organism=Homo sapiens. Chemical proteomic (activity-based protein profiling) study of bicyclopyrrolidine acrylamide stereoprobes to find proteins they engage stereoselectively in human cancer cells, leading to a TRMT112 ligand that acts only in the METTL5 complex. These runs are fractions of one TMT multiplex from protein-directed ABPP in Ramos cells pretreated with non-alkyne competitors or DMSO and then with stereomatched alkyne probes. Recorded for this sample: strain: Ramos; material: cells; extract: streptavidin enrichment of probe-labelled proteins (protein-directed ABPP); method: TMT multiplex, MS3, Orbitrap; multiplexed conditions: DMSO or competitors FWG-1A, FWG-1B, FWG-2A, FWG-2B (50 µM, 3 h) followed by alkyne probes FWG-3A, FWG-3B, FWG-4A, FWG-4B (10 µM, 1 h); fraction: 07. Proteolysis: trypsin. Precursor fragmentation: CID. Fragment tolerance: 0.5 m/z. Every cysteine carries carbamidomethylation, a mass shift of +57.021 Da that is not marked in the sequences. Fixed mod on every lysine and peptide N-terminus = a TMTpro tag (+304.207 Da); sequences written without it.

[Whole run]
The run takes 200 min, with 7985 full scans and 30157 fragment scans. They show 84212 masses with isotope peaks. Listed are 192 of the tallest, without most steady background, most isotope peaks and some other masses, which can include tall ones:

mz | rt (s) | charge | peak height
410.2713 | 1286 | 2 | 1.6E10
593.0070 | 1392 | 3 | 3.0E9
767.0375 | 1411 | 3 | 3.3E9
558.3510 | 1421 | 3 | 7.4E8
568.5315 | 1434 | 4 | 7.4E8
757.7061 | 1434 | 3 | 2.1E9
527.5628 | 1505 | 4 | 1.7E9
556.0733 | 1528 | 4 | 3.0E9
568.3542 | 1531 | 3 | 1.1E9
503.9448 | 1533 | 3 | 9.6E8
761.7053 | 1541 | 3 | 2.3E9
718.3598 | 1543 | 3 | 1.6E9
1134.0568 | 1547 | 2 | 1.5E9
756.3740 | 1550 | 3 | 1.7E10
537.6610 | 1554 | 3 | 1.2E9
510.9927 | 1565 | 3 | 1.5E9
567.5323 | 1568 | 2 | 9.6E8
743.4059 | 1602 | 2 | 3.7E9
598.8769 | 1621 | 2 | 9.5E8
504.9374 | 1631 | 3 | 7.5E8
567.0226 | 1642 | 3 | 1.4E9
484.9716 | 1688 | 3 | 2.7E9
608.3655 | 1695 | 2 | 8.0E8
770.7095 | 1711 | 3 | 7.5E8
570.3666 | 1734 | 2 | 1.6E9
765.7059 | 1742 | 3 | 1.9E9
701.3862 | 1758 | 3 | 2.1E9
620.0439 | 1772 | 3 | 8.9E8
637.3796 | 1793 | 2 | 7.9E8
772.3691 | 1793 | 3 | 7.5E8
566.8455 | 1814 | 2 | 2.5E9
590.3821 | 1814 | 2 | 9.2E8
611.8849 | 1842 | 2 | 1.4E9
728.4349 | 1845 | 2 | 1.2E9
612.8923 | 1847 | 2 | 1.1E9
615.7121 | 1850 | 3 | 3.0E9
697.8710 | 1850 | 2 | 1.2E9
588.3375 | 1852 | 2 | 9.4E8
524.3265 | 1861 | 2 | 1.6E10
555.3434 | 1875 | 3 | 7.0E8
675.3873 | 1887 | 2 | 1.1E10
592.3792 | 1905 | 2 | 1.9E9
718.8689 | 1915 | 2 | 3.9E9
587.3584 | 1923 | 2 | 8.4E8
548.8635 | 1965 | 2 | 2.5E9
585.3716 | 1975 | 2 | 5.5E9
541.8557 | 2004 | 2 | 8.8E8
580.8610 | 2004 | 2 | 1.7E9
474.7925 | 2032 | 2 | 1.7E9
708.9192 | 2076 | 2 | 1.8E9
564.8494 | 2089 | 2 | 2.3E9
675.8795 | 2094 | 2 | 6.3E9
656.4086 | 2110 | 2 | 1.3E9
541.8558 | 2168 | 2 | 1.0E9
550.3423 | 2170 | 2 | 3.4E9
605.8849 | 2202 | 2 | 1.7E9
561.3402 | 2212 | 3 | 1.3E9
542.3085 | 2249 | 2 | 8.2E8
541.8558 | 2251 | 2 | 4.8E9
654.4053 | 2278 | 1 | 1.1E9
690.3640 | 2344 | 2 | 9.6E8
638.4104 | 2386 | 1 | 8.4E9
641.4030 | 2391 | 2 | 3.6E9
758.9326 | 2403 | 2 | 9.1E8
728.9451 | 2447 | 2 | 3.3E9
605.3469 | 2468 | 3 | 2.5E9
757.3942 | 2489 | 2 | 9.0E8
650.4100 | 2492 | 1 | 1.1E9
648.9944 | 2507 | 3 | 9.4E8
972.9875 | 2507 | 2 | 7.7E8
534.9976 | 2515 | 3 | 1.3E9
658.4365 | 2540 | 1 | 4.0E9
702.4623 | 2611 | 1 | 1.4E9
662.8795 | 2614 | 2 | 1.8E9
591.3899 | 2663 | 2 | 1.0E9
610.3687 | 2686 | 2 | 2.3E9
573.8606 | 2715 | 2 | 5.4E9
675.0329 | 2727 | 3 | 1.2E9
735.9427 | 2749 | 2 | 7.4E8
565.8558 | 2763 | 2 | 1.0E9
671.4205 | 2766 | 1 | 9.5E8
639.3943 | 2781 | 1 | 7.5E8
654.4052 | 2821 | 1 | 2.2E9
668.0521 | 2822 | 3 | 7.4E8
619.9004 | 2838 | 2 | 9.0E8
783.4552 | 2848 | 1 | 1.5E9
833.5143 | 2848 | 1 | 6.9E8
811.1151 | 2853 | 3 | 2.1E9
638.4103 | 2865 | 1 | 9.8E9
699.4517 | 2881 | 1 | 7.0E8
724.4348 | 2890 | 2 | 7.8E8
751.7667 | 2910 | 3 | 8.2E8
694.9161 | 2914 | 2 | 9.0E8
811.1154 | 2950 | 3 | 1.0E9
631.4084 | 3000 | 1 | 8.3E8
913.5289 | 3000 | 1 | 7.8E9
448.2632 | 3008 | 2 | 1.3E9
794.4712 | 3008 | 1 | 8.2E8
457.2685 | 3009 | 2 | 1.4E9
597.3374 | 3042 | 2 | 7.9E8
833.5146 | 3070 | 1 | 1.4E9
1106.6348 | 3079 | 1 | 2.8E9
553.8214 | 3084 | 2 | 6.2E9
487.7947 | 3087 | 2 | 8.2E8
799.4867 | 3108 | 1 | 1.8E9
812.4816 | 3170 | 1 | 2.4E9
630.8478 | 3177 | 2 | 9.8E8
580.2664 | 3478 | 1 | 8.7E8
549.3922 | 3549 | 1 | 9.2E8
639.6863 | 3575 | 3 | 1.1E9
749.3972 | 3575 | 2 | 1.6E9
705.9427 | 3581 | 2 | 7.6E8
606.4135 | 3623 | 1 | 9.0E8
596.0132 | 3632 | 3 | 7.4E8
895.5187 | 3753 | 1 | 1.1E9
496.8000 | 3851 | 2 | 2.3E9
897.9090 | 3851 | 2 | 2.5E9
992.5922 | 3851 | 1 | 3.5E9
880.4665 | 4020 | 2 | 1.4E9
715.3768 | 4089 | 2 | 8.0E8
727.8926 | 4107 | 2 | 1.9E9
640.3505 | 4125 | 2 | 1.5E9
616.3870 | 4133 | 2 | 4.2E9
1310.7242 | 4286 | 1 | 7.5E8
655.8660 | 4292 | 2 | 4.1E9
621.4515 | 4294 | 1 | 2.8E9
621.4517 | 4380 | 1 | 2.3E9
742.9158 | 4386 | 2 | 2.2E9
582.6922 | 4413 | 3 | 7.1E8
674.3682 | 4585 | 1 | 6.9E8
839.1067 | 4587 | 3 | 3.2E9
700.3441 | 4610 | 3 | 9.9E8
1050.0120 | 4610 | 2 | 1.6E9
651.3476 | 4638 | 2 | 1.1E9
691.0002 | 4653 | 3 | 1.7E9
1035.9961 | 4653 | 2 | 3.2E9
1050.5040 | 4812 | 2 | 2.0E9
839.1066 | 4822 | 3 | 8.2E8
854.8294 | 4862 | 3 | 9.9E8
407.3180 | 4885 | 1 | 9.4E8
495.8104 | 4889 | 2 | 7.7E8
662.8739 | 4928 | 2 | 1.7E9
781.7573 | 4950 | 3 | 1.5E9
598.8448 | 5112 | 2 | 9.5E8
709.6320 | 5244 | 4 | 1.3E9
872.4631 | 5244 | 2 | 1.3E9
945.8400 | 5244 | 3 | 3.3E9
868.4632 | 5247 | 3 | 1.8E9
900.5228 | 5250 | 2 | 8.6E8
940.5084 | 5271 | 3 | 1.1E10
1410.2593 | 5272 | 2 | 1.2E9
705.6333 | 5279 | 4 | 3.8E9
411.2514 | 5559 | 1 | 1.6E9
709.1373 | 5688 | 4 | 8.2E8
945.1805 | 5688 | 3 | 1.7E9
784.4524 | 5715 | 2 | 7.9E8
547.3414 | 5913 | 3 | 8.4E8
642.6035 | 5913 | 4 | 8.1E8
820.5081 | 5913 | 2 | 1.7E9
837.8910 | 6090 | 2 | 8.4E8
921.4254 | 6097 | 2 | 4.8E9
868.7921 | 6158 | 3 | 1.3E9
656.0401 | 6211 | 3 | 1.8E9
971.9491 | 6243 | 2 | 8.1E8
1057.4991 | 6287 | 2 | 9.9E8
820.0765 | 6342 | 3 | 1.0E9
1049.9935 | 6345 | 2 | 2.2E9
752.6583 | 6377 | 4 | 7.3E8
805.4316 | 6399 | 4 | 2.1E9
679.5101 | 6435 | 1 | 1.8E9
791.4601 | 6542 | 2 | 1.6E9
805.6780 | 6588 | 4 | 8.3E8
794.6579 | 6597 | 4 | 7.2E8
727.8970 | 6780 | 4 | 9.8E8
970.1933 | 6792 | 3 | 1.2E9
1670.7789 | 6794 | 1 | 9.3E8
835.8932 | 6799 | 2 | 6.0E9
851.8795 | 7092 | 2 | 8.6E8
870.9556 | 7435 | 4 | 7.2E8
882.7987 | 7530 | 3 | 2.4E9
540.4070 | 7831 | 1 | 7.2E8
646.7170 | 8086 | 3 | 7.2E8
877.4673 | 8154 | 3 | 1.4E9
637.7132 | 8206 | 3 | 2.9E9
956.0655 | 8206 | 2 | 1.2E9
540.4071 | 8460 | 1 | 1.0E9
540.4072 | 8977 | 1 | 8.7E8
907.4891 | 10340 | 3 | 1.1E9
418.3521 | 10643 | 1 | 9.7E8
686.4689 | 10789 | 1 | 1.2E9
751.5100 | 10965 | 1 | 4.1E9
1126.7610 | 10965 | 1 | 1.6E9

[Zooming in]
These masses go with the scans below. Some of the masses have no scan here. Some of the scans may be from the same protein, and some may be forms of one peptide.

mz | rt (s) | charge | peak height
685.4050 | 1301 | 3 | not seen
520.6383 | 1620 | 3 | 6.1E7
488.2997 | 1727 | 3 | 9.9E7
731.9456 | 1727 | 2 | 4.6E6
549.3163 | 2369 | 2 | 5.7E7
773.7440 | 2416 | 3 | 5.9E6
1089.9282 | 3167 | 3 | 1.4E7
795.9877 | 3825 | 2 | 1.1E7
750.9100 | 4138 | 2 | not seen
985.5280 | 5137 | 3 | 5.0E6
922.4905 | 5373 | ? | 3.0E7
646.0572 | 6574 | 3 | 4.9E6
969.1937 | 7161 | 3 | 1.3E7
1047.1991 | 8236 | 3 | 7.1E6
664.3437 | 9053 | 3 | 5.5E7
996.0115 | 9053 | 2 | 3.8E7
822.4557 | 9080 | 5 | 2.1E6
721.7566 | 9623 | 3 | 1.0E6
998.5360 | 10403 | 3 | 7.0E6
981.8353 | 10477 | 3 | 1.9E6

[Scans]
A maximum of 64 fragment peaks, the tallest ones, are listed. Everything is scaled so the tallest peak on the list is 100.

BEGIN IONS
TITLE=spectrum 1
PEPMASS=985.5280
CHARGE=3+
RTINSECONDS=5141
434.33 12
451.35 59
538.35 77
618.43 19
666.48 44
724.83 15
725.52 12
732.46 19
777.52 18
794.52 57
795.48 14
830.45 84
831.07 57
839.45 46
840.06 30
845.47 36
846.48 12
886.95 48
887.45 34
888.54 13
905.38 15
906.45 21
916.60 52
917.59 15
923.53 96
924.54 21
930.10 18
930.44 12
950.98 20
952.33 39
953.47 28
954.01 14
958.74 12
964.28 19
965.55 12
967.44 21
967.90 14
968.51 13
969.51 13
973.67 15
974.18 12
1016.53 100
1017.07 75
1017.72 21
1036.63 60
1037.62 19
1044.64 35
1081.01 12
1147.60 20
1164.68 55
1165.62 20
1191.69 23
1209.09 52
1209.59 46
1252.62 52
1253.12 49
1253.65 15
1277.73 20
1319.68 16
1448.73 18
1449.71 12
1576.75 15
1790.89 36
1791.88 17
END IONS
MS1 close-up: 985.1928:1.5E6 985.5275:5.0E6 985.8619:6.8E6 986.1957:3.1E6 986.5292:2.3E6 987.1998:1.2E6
Peak assignments: b1 or y1-NH3 434.33 | y1 451.35 | y2 538.35 | b3 618.43 | y3 666.48 | b10++ 724.83 | b4 732.46 | y4-NH3 777.52 | y4 794.52 | y4 13C 795.48 | b12-H2O++ 830.45 | b12++ 839.45 | b5 845.47 | b5 13C 846.48 | b13-H2O++ 886.95 | y5-NH3 906.45 | b6 916.60 | b6 13C 917.59 | y5 923.53 | y5 13C 924.54 | b14-H2O++ 950.98 | b15++ 1016.53 | y6 1036.63 | y6 13C 1037.62 | b7 1044.64 | b16++ 1081.01 | y7-NH3 1147.60 | y7 1164.68 | y7 13C 1165.62 | b8 1191.69 | b18++ 1209.09 | b19++ 1252.62 | y8 1277.73 | b9 1319.68 | b10 1448.73 | b10 13C 1449.71 | b11 1576.75 | b13 1790.89 | b13 13C 1791.88
Proposed peptide: EALNLAQM(ox)QEQTLQLEQQSK (prob. 99%)
Protein: ATPase family AAA domain-containing protein 3B (ATAD3B, Q5T9A4)

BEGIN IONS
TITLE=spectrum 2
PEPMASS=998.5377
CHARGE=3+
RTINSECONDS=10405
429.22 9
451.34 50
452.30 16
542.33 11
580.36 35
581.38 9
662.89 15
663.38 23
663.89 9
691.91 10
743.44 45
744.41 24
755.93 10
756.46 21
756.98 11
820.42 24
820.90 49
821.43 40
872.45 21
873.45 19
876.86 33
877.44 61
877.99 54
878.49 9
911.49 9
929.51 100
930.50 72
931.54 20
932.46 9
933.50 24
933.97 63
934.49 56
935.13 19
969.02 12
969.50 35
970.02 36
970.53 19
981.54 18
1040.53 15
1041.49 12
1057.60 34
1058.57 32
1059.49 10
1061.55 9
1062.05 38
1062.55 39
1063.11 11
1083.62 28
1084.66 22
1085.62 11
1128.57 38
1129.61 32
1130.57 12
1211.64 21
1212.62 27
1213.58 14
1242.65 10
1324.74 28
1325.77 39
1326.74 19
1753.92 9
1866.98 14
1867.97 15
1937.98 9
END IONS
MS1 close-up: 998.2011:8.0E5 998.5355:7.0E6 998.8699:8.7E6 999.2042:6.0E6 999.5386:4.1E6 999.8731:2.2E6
Peak assignments: y1 451.34 | b6++ 542.33 | y2 580.36 | b8++ 662.89 | y3 743.44 | y3 13C 744.41 | b10++ 755.93 | b11++ 820.90 | y4 872.45 | b12++ 877.44 | y5-H2O 911.49 | y5 929.51 | y5 13C 930.50 | b13++ 933.97 | b14++ 969.50 | y6-NH3 1040.53 | y6-NH3 13C 1041.49 | y6 1057.60 | b16++ 1062.05 | b6 1083.62 | b6 13C 1084.66 | y7 1128.57 | y7 13C 1129.61 | b7 1211.64 | b8 1324.74
Proposed peptide: FFLEEIQLGEELLAQGEYEK (prob. 99%)
Protein: Mitochondrial import receptor subunit TOM20 homolog (TOMM20, Q15388)

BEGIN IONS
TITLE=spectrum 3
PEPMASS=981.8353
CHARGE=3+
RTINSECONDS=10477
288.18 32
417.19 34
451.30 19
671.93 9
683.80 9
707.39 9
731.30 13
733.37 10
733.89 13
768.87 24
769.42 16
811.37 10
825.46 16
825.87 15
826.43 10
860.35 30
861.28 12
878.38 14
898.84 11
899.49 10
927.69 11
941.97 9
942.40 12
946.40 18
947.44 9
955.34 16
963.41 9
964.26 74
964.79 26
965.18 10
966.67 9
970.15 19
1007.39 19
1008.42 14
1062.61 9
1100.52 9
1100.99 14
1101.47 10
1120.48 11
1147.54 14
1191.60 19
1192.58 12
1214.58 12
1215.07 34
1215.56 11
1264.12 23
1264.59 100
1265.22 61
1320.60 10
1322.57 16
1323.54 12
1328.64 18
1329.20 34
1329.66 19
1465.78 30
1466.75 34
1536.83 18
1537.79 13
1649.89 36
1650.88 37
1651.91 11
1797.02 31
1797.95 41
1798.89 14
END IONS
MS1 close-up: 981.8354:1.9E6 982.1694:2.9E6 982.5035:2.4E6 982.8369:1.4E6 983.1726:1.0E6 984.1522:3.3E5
Peak assignments: y3 288.18 | y4 417.19 | b10++ 733.37 | b11++ 768.87 | b12++ 825.46 | b13++ 898.84 | b14++ 927.69 | b17++ 1100.99 | y11 1147.54 | b19++ 1215.07 | b20++ 1264.59 | b21++ 1328.64 | b10 1465.78 | b10 13C 1466.75 | b11 1536.83 | b11 13C 1537.79 | b12 1649.89 | b12 13C 1650.88 | b13 1797.02 | b13 13C 1797.95
Proposed peptide: NIATYEEQLVALFGTNMDIVEPTA (prob. 90%)
Protein: cAMP-dependent protein kinase type II-beta regulatory subunit (PRKAR2B, P31323)

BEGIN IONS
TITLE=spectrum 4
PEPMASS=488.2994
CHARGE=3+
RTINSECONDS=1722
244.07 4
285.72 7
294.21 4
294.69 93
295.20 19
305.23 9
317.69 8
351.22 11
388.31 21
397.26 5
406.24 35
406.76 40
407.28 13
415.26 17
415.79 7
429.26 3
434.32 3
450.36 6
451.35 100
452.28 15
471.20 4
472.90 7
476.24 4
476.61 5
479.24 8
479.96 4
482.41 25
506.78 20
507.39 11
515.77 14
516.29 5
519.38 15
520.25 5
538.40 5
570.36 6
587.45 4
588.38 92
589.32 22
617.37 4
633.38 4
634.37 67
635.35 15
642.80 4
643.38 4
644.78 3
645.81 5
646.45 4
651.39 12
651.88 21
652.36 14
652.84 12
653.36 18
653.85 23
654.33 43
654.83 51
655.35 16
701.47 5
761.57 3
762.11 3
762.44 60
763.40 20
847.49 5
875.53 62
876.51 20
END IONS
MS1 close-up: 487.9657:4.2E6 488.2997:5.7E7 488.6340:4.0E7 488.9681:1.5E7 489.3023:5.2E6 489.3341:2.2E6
Peak assignments: y2++ 294.69 | y3++ 351.22 | b1 406.24 | y4++ 415.26 | y1-NH3 434.32 | y1 451.35 | y1 13C 452.28 | y5++ 472.90 | parent-H2O+++ 482.41 | b6++ 506.78 | b2 519.38 | b2 13C 520.25 | y2-H2O 570.36 | y2 588.38 | y2 13C 589.32 | b3 634.37 | b3 13C 635.35 | y3 701.47 | b4 762.44 | b4 13C 763.40 | b5 875.53 | b5 13C 876.51
Proposed peptide: TIDQIHK (prob. 99%)
Protein: Eukaryotic translation initiation factor 4 gamma 1 (EIF4G1, Q04637)

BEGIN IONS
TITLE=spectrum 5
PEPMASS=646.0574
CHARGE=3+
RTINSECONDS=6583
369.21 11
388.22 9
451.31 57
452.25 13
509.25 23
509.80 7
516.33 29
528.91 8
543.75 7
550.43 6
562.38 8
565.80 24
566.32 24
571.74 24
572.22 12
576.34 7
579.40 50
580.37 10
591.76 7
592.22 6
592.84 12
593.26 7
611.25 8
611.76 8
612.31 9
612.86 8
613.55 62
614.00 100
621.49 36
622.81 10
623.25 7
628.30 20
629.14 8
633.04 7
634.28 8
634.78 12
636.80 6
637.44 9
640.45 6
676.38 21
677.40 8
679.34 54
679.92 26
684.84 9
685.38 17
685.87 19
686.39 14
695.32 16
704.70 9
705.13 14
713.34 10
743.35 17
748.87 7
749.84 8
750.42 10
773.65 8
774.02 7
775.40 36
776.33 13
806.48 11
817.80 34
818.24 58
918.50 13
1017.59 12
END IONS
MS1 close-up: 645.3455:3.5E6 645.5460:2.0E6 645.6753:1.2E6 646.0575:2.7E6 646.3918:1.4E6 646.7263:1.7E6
Peak assignments: y1 451.31 | y1 13C 452.25 | b6++ 509.25 | y2-NH3 562.38 | y2 579.40 | y2 13C 580.37 | b8-H2O++ 614.00 | b8++ 622.81 | b3 676.38 | b3 13C 677.40 | b9++ 679.34 | y9++ 695.32 | y4 806.48 | b5 918.50 | b6 1017.59
Proposed peptide: ELELEVINLQK (prob. 99%)
Protein: Chromosome-associated kinesin KIF4A (KIF4A, O95239)

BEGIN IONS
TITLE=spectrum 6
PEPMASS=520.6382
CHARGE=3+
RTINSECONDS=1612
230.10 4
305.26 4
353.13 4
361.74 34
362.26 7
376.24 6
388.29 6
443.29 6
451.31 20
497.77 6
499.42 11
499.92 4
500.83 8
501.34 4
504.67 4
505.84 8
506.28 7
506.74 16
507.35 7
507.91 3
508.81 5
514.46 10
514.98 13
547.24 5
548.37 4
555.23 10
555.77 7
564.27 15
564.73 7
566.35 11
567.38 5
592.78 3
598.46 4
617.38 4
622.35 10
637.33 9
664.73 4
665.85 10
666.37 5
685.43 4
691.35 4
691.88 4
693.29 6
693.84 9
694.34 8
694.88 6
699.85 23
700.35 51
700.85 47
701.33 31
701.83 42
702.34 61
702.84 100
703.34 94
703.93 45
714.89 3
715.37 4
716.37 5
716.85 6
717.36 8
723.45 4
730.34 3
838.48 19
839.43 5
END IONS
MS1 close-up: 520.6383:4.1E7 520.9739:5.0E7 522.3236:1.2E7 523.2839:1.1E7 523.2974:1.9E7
Peak assignments: b1 376.24 | y1 451.31 | parent-H2O+++ 514.98 | b7++ 555.23 | y2 566.35 | y2 13C 567.38 | b3 622.35 | b4 723.45 | b5 838.48 | b5 13C 839.43
Proposed peptide: AFVTDRDK (prob. 90%)
Protein: ATPase family AAA domain-containing protein 3B (ATAD3B, Q5T9A4) (or a close relative)

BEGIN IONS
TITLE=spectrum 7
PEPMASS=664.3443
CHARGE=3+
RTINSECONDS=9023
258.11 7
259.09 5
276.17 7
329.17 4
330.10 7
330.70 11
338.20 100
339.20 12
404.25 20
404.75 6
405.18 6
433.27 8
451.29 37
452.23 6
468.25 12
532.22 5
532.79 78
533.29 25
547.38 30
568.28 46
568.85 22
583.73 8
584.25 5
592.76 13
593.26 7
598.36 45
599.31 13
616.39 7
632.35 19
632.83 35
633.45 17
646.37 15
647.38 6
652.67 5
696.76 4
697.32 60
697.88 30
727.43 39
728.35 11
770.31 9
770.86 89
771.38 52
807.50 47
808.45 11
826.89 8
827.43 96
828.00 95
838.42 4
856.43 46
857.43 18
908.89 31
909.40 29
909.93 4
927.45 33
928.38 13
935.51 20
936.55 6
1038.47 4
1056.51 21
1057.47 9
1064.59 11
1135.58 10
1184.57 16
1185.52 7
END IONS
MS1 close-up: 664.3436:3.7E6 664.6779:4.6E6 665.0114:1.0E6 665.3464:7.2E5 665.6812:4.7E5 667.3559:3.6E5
Peak assignments: b3++ 330.70 | y2 338.20 | b4++ 404.25 | y3 451.29 | y3 13C 452.23 | b5++ 468.25 | b6++ 532.79 | b2 547.38 | b7++ 568.28 | y9++ 592.76 | y4 598.36 | y4 13C 599.31 | a3 632.35 | b8++ 632.83 | b9++ 697.32 | y5 727.43 | y5 13C 728.35 | b10++ 770.86 | b4 807.50 | b4 13C 808.45 | b11++ 827.43 | y6-H2O 838.42 | y6 856.43 | y6 13C 857.43 | b12++ 908.89 | y7 927.45 | y7 13C 928.38 | b5 935.51 | b5 13C 936.55 | y8-H2O 1038.47 | y8 1056.51 | y8 13C 1057.47 | b6 1064.59 | b7 1135.58 | y9 1184.57 | y9 13C 1185.52
Proposed peptide: QNLFQEAEEFLYR (prob. 99%)
Protein: Proteasome activator complex subunit 2 (PSME2, Q9UL46)

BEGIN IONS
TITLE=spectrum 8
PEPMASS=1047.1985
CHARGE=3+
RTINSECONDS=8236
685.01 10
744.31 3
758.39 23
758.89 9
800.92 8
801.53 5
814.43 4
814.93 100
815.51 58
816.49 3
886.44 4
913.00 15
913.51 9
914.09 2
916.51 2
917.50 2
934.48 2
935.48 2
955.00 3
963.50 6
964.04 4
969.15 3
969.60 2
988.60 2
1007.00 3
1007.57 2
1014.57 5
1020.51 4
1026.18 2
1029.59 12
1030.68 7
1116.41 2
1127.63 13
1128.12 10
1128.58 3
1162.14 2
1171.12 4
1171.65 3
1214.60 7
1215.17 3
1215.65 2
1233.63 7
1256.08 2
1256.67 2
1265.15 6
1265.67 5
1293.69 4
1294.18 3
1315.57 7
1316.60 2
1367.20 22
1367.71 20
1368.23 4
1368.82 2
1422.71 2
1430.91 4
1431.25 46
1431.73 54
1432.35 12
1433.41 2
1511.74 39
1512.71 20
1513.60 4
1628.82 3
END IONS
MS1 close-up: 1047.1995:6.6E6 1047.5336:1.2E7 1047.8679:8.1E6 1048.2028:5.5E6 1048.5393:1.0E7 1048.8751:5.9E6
Peak assignments: b10++ 685.01 | b11++ 758.39 | b12++ 814.93 | y8 886.44 | b14++ 913.00 | b15++ 963.50 | b6 988.60 | y9 1014.57 | y10 or b18++ 1127.63 | b19++ 1171.12 | b21++ 1265.15 | b22++ 1293.69 | y12 1315.57 | y12 13C 1316.60 | b23++ 1367.20 | b24++ 1431.73 | y14 1511.74 | y14 13C 1512.71 | b12 1628.82
Proposed peptide: VVQELDHGGEFIPVTSLQSSTGFQPY (prob. 99%)
Protein: Gasdermin-D (GSDMD, P57764)

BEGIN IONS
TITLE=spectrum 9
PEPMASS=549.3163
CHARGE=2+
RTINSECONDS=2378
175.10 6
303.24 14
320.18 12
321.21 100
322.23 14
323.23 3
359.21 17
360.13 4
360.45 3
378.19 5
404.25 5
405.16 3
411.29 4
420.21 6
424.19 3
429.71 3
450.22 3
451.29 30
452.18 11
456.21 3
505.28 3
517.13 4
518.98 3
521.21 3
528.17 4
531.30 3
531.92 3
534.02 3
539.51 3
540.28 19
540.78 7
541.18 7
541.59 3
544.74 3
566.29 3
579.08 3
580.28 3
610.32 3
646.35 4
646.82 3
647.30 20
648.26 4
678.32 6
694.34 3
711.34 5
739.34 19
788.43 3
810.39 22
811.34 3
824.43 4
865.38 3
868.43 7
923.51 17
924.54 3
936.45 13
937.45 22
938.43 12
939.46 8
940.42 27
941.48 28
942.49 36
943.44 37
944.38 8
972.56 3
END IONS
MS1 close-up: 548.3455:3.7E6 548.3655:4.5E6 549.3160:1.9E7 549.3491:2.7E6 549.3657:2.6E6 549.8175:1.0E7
Peak assignments: y1 175.10 | b1 420.21 | y3 451.29 | y3 13C 452.18 | parent-H2O++ 540.28 | b4 647.30 | b4 13C 648.26 | y6 678.32 | b5 810.39 | b5 13C 811.34 | b6 923.51 | b6 13C 924.54
Proposed peptide: DVAGYLR (prob. 55%) or FSAEALR (prob. 15%)
More than one peptide fits the precursor and some of the fragments.
Protein: Cyclin-dependent kinase 4 inhibitor B (CDKN2B, P42772), if the peptide is right

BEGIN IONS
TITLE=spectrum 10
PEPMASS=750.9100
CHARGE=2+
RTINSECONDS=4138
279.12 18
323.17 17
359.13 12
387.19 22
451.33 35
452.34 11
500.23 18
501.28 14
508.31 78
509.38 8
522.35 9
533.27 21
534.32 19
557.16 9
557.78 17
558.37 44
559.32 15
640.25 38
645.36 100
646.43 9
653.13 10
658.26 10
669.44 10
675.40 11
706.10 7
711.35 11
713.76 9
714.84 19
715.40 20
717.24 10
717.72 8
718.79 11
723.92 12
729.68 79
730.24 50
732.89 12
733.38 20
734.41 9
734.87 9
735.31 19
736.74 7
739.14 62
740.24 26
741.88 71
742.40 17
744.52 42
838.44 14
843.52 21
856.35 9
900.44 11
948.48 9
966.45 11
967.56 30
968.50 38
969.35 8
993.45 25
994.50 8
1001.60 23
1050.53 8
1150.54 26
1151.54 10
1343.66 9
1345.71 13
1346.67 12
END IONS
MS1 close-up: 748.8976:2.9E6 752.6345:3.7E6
Peak assignments: none
Proposed peptide: no peptide assigned

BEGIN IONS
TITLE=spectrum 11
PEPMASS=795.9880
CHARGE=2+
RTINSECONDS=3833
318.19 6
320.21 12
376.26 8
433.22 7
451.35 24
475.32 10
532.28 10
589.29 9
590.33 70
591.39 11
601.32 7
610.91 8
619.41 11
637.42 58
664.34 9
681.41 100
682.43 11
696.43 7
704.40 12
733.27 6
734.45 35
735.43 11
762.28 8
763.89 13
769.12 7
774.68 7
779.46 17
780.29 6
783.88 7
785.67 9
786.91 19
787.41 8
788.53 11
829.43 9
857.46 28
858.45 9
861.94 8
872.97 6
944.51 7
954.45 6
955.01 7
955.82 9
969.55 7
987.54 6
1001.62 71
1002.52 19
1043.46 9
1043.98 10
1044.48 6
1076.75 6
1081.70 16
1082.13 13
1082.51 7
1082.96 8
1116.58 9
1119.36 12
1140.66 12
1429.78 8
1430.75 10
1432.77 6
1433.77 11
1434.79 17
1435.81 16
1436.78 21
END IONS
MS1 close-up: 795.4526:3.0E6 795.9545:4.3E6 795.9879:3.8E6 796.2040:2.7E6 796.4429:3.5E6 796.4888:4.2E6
Peak assignments: b1 376.26 | y1-H2O 433.22 | y1 451.35 | b2 475.32 | y2-H2O 532.28 | b3 590.33 | b3 13C 591.39 | y3-H2O 619.41 | y3 637.42 | y4 734.45 | y4 13C 735.43 | parent-H2O++ 786.91 | b6 857.46 | b6 13C 858.45 | b7 954.45 | y7 1001.62 | y7 13C 1002.52 | y8 1116.58 | b9 1140.66
Proposed peptide: AVDPGLPSVK (prob. 99%)
Protein: Methyl-CpG-binding domain protein 1 (MBD1, Q9UIS9)

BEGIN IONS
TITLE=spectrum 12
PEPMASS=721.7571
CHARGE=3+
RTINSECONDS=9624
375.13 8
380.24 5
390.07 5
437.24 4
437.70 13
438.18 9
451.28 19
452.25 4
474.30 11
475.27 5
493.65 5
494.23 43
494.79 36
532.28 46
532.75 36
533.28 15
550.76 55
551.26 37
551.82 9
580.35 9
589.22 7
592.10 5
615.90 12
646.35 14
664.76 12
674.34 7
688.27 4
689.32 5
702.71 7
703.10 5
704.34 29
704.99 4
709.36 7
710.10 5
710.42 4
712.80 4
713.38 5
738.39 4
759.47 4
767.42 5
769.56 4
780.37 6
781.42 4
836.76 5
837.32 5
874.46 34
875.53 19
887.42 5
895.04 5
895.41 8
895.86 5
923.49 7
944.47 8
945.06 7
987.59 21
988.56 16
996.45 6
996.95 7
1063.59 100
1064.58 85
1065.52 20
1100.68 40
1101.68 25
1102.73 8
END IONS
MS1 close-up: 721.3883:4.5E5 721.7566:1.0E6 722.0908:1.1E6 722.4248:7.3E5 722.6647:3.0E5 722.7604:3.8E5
Peak assignments: y3 375.13 | b5++ 437.70 | y4 474.30 | y4 13C 475.27 | y9++ 532.28 | b3 646.35 | y6 674.34 | y12++ 703.10 | b5 874.46 | b5 13C 875.53 | b13++ 895.41 | b14++ 944.47 | b6 987.59 | b6 13C 988.56 | y9 1063.59 | y9 13C 1064.58 | b7 1100.68 | b7 13C 1101.68
Proposed peptide: EVILDLIPYESIVVTR (prob. 99%)
Protein: Sulfhydryl oxidase 2 (QSOX2, Q6ZRP7)

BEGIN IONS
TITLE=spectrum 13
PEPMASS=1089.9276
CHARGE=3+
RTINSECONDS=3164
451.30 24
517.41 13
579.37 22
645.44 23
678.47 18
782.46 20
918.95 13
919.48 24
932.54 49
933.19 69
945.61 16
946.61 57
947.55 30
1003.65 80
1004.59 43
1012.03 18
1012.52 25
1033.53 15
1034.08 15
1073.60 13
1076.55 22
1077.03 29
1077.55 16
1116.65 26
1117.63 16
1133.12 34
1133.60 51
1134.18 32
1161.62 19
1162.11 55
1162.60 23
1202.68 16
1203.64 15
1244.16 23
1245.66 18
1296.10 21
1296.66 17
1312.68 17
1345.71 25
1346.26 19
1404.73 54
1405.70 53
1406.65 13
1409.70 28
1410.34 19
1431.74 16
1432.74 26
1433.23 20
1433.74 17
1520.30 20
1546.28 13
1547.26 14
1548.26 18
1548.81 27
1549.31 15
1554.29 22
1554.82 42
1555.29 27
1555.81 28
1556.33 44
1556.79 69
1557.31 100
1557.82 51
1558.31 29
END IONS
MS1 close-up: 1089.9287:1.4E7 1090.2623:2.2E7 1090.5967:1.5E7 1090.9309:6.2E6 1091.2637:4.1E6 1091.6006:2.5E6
Peak assignments: y1 451.30 | b2 517.41 | y2 579.37 | b3 645.44 | y3 678.47 | b4 782.46 | b10++ 919.48 | y12++ 932.54 | b5 945.61 | y6 946.61 | y7 1003.65 | y7 13C 1004.59 | b12++ 1012.52 | y14++ 1033.53 | b6 1073.60 | b13++ 1077.03 | y8 1116.65 | y8 13C 1117.63 | b14++ 1133.12 | b15++ 1161.62 | y16++ 1162.60 | b7 1202.68 | y9 1245.66 | b18++ 1296.10 | y18++ 1312.68 | b19++ 1345.71 | b9 1404.73 | b9 13C 1405.70 | b20++ 1409.70 | y11 1431.74 | y20++ 1432.74
Proposed peptide: VLQHYQESDKGEELGPGNVQK (prob. 99%)
Protein: Mitochondrial carrier homolog 2 (MTCH2, Q9Y6C9)

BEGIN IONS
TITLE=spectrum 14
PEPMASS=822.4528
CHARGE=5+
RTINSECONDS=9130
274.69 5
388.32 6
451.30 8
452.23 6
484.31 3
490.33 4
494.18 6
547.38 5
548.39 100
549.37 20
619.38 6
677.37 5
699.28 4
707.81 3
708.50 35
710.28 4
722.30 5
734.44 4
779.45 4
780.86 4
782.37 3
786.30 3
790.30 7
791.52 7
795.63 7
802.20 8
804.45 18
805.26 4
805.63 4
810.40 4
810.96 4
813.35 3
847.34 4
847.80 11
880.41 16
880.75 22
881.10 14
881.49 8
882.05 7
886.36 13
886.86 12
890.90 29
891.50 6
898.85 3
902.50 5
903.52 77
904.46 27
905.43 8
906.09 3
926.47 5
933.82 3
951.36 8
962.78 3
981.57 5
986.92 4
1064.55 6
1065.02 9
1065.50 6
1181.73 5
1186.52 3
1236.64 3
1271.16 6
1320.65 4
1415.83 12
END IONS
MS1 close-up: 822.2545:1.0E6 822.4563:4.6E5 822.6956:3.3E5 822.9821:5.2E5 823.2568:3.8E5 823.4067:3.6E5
Peak assignments: y1 451.30 | y2 548.39 | y2 13C 549.37 | b4 677.37 | y4 734.44 | b5 790.30 | y15++ 880.41 | b6 903.52
Proposed peptide: GGEELLPPESTPIPANLSQNLEAAAATQVAVSVPK with an M+1 precursor (prob. 75%) or GGEELLPPESTPIPANLSQN(deam)LEAAAATQVAVSVPK (prob. 5%) or GGEELLPPESTPIPAN(deam)LSQNLEAAAATQVAVSVPK (prob. 5%)
The 1 Da shift has two readings: isotope or deamidation.
Protein: Eukaryotic translation initiation factor 4 gamma 1 (EIF4G1, Q04637)

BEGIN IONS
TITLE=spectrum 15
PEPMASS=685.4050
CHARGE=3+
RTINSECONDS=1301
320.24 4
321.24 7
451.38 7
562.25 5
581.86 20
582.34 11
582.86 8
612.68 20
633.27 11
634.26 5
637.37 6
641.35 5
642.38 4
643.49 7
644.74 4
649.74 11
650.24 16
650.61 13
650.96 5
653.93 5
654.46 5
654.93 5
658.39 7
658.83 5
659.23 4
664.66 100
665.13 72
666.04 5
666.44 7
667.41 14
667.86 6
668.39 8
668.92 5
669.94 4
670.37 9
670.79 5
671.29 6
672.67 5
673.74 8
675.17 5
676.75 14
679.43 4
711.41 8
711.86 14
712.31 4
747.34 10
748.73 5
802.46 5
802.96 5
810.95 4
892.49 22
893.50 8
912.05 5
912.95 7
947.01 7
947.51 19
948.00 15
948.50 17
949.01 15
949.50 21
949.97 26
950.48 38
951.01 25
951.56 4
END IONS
Peak assignments: y1 451.38 | b2 562.25 | b5++ 581.86 | b3 633.27 | b3 13C 634.26 | b7-H2O++ 665.13 | b7++ 673.74 | y7++ 711.86 | y8++ 747.34 | y9++ 810.95 | y5 892.49 | y5 13C 893.50
Proposed peptide: EQAPKPSEQK (prob. 95%)
Protein: Protein PRRC2B (PRRC2B, Q5JSZ5)

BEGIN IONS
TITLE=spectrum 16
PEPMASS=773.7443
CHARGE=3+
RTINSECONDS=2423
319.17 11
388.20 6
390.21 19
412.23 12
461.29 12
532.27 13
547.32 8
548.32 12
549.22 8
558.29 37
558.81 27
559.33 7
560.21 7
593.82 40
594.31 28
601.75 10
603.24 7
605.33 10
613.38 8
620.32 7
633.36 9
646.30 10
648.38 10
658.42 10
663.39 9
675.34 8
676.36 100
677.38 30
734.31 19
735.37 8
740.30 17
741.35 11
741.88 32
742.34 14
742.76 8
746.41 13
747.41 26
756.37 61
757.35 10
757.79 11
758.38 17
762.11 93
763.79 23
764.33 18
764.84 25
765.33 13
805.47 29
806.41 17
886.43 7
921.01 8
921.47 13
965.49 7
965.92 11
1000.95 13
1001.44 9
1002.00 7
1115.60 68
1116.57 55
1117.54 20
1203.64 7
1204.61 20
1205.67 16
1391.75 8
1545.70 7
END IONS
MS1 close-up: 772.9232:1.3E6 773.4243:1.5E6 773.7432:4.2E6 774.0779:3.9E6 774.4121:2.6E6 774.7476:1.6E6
Peak assignments: y3 319.17 | b6++ 388.20 | y4 390.21 | y5 461.29 | y6 532.27 | b3 548.32 | y13++ 558.29 | y14++ 601.75 | b4 605.33 | y7 633.36 | a5 648.38 | b5-H2O 658.42 | b5 676.36 | b5 13C 677.38 | y8 734.31 | y8 13C 735.37 | a6 747.41 | b15++ 757.79 | y9 805.47 | y9 13C 806.41 | b19-H2O++ 921.01 | b20++ 965.92 | b21++ 1000.95 | y13 1115.60 | y13 13C 1116.57 | b11 1204.61 | b11 13C 1205.67
Proposed peptide: GSVGAVPSGTSPGGVATTAAAGSR (prob. 99%)
Protein: NF-X1-type zinc finger protein NFXL1 (NFXL1, Q6ZNB6)

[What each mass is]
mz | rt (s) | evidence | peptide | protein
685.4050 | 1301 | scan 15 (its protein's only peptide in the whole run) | EQAPKPSEQK | PRRC2B (rests on one peptide)
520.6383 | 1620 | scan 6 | AFVTDRDK | ATAD3B (or a close relative)
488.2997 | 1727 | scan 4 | TIDQIHK | EIF4G1
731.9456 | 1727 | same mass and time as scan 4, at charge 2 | TIDQIHK | EIF4G1
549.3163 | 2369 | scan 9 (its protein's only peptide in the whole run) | DVAGYLR (uncertain) | CDKN2B, if the peptide is right (rests on one peptide)
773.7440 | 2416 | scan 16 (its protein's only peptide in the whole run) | GSVGAVPSGTSPGGVATTAAAGSR | NFXL1 (rests on one peptide)
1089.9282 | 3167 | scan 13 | VLQHYQESDKGEELGPGNVQK | MTCH2
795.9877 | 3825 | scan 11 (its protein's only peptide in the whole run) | AVDPGLPSVK | MBD1 (rests on one peptide)
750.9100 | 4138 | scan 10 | no label | -
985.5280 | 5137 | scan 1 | EALNLAQM(ox)QEQTLQLEQQSK | ATAD3B
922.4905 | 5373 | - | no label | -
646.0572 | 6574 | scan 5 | ELELEVINLQK | KIF4A
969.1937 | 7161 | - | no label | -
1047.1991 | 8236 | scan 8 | VVQELDHGGEFIPVTSLQSSTGFQPY | GSDMD
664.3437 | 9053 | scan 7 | QNLFQEAEEFLYR | PSME2
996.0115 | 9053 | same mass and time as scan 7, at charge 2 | QNLFQEAEEFLYR | PSME2
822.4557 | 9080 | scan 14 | GGEELLPPESTPIPANLSQNLEAAAATQVAVSVPK with an M+1 precursor (uncertain) | EIF4G1
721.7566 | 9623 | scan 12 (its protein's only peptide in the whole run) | EVILDLIPYESIVVTR | QSOX2 (rests on one peptide)
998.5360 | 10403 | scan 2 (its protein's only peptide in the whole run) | FFLEEIQLGEELLAQGEYEK | TOMM20 (rests on one peptide)
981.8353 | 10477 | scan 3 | NIATYEEQLVALFGTNMDIVEPTA | PRKAR2B

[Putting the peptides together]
- Scans 1 and 6: 2 peptides of ATPase family AAA domain-containing protein 3B (ATAD3B, Q5T9A4). These scans cover residues 73-92 and 239-246 of its 648 residues. 1 of the peptides could also come from a close relative.
- Scans 4 and 14: 2 peptides of Eukaryotic translation initiation factor 4 gamma 1 (EIF4G1, Q04637). These scans cover residues 479-513 and 1001-1007 of its 1599 residues.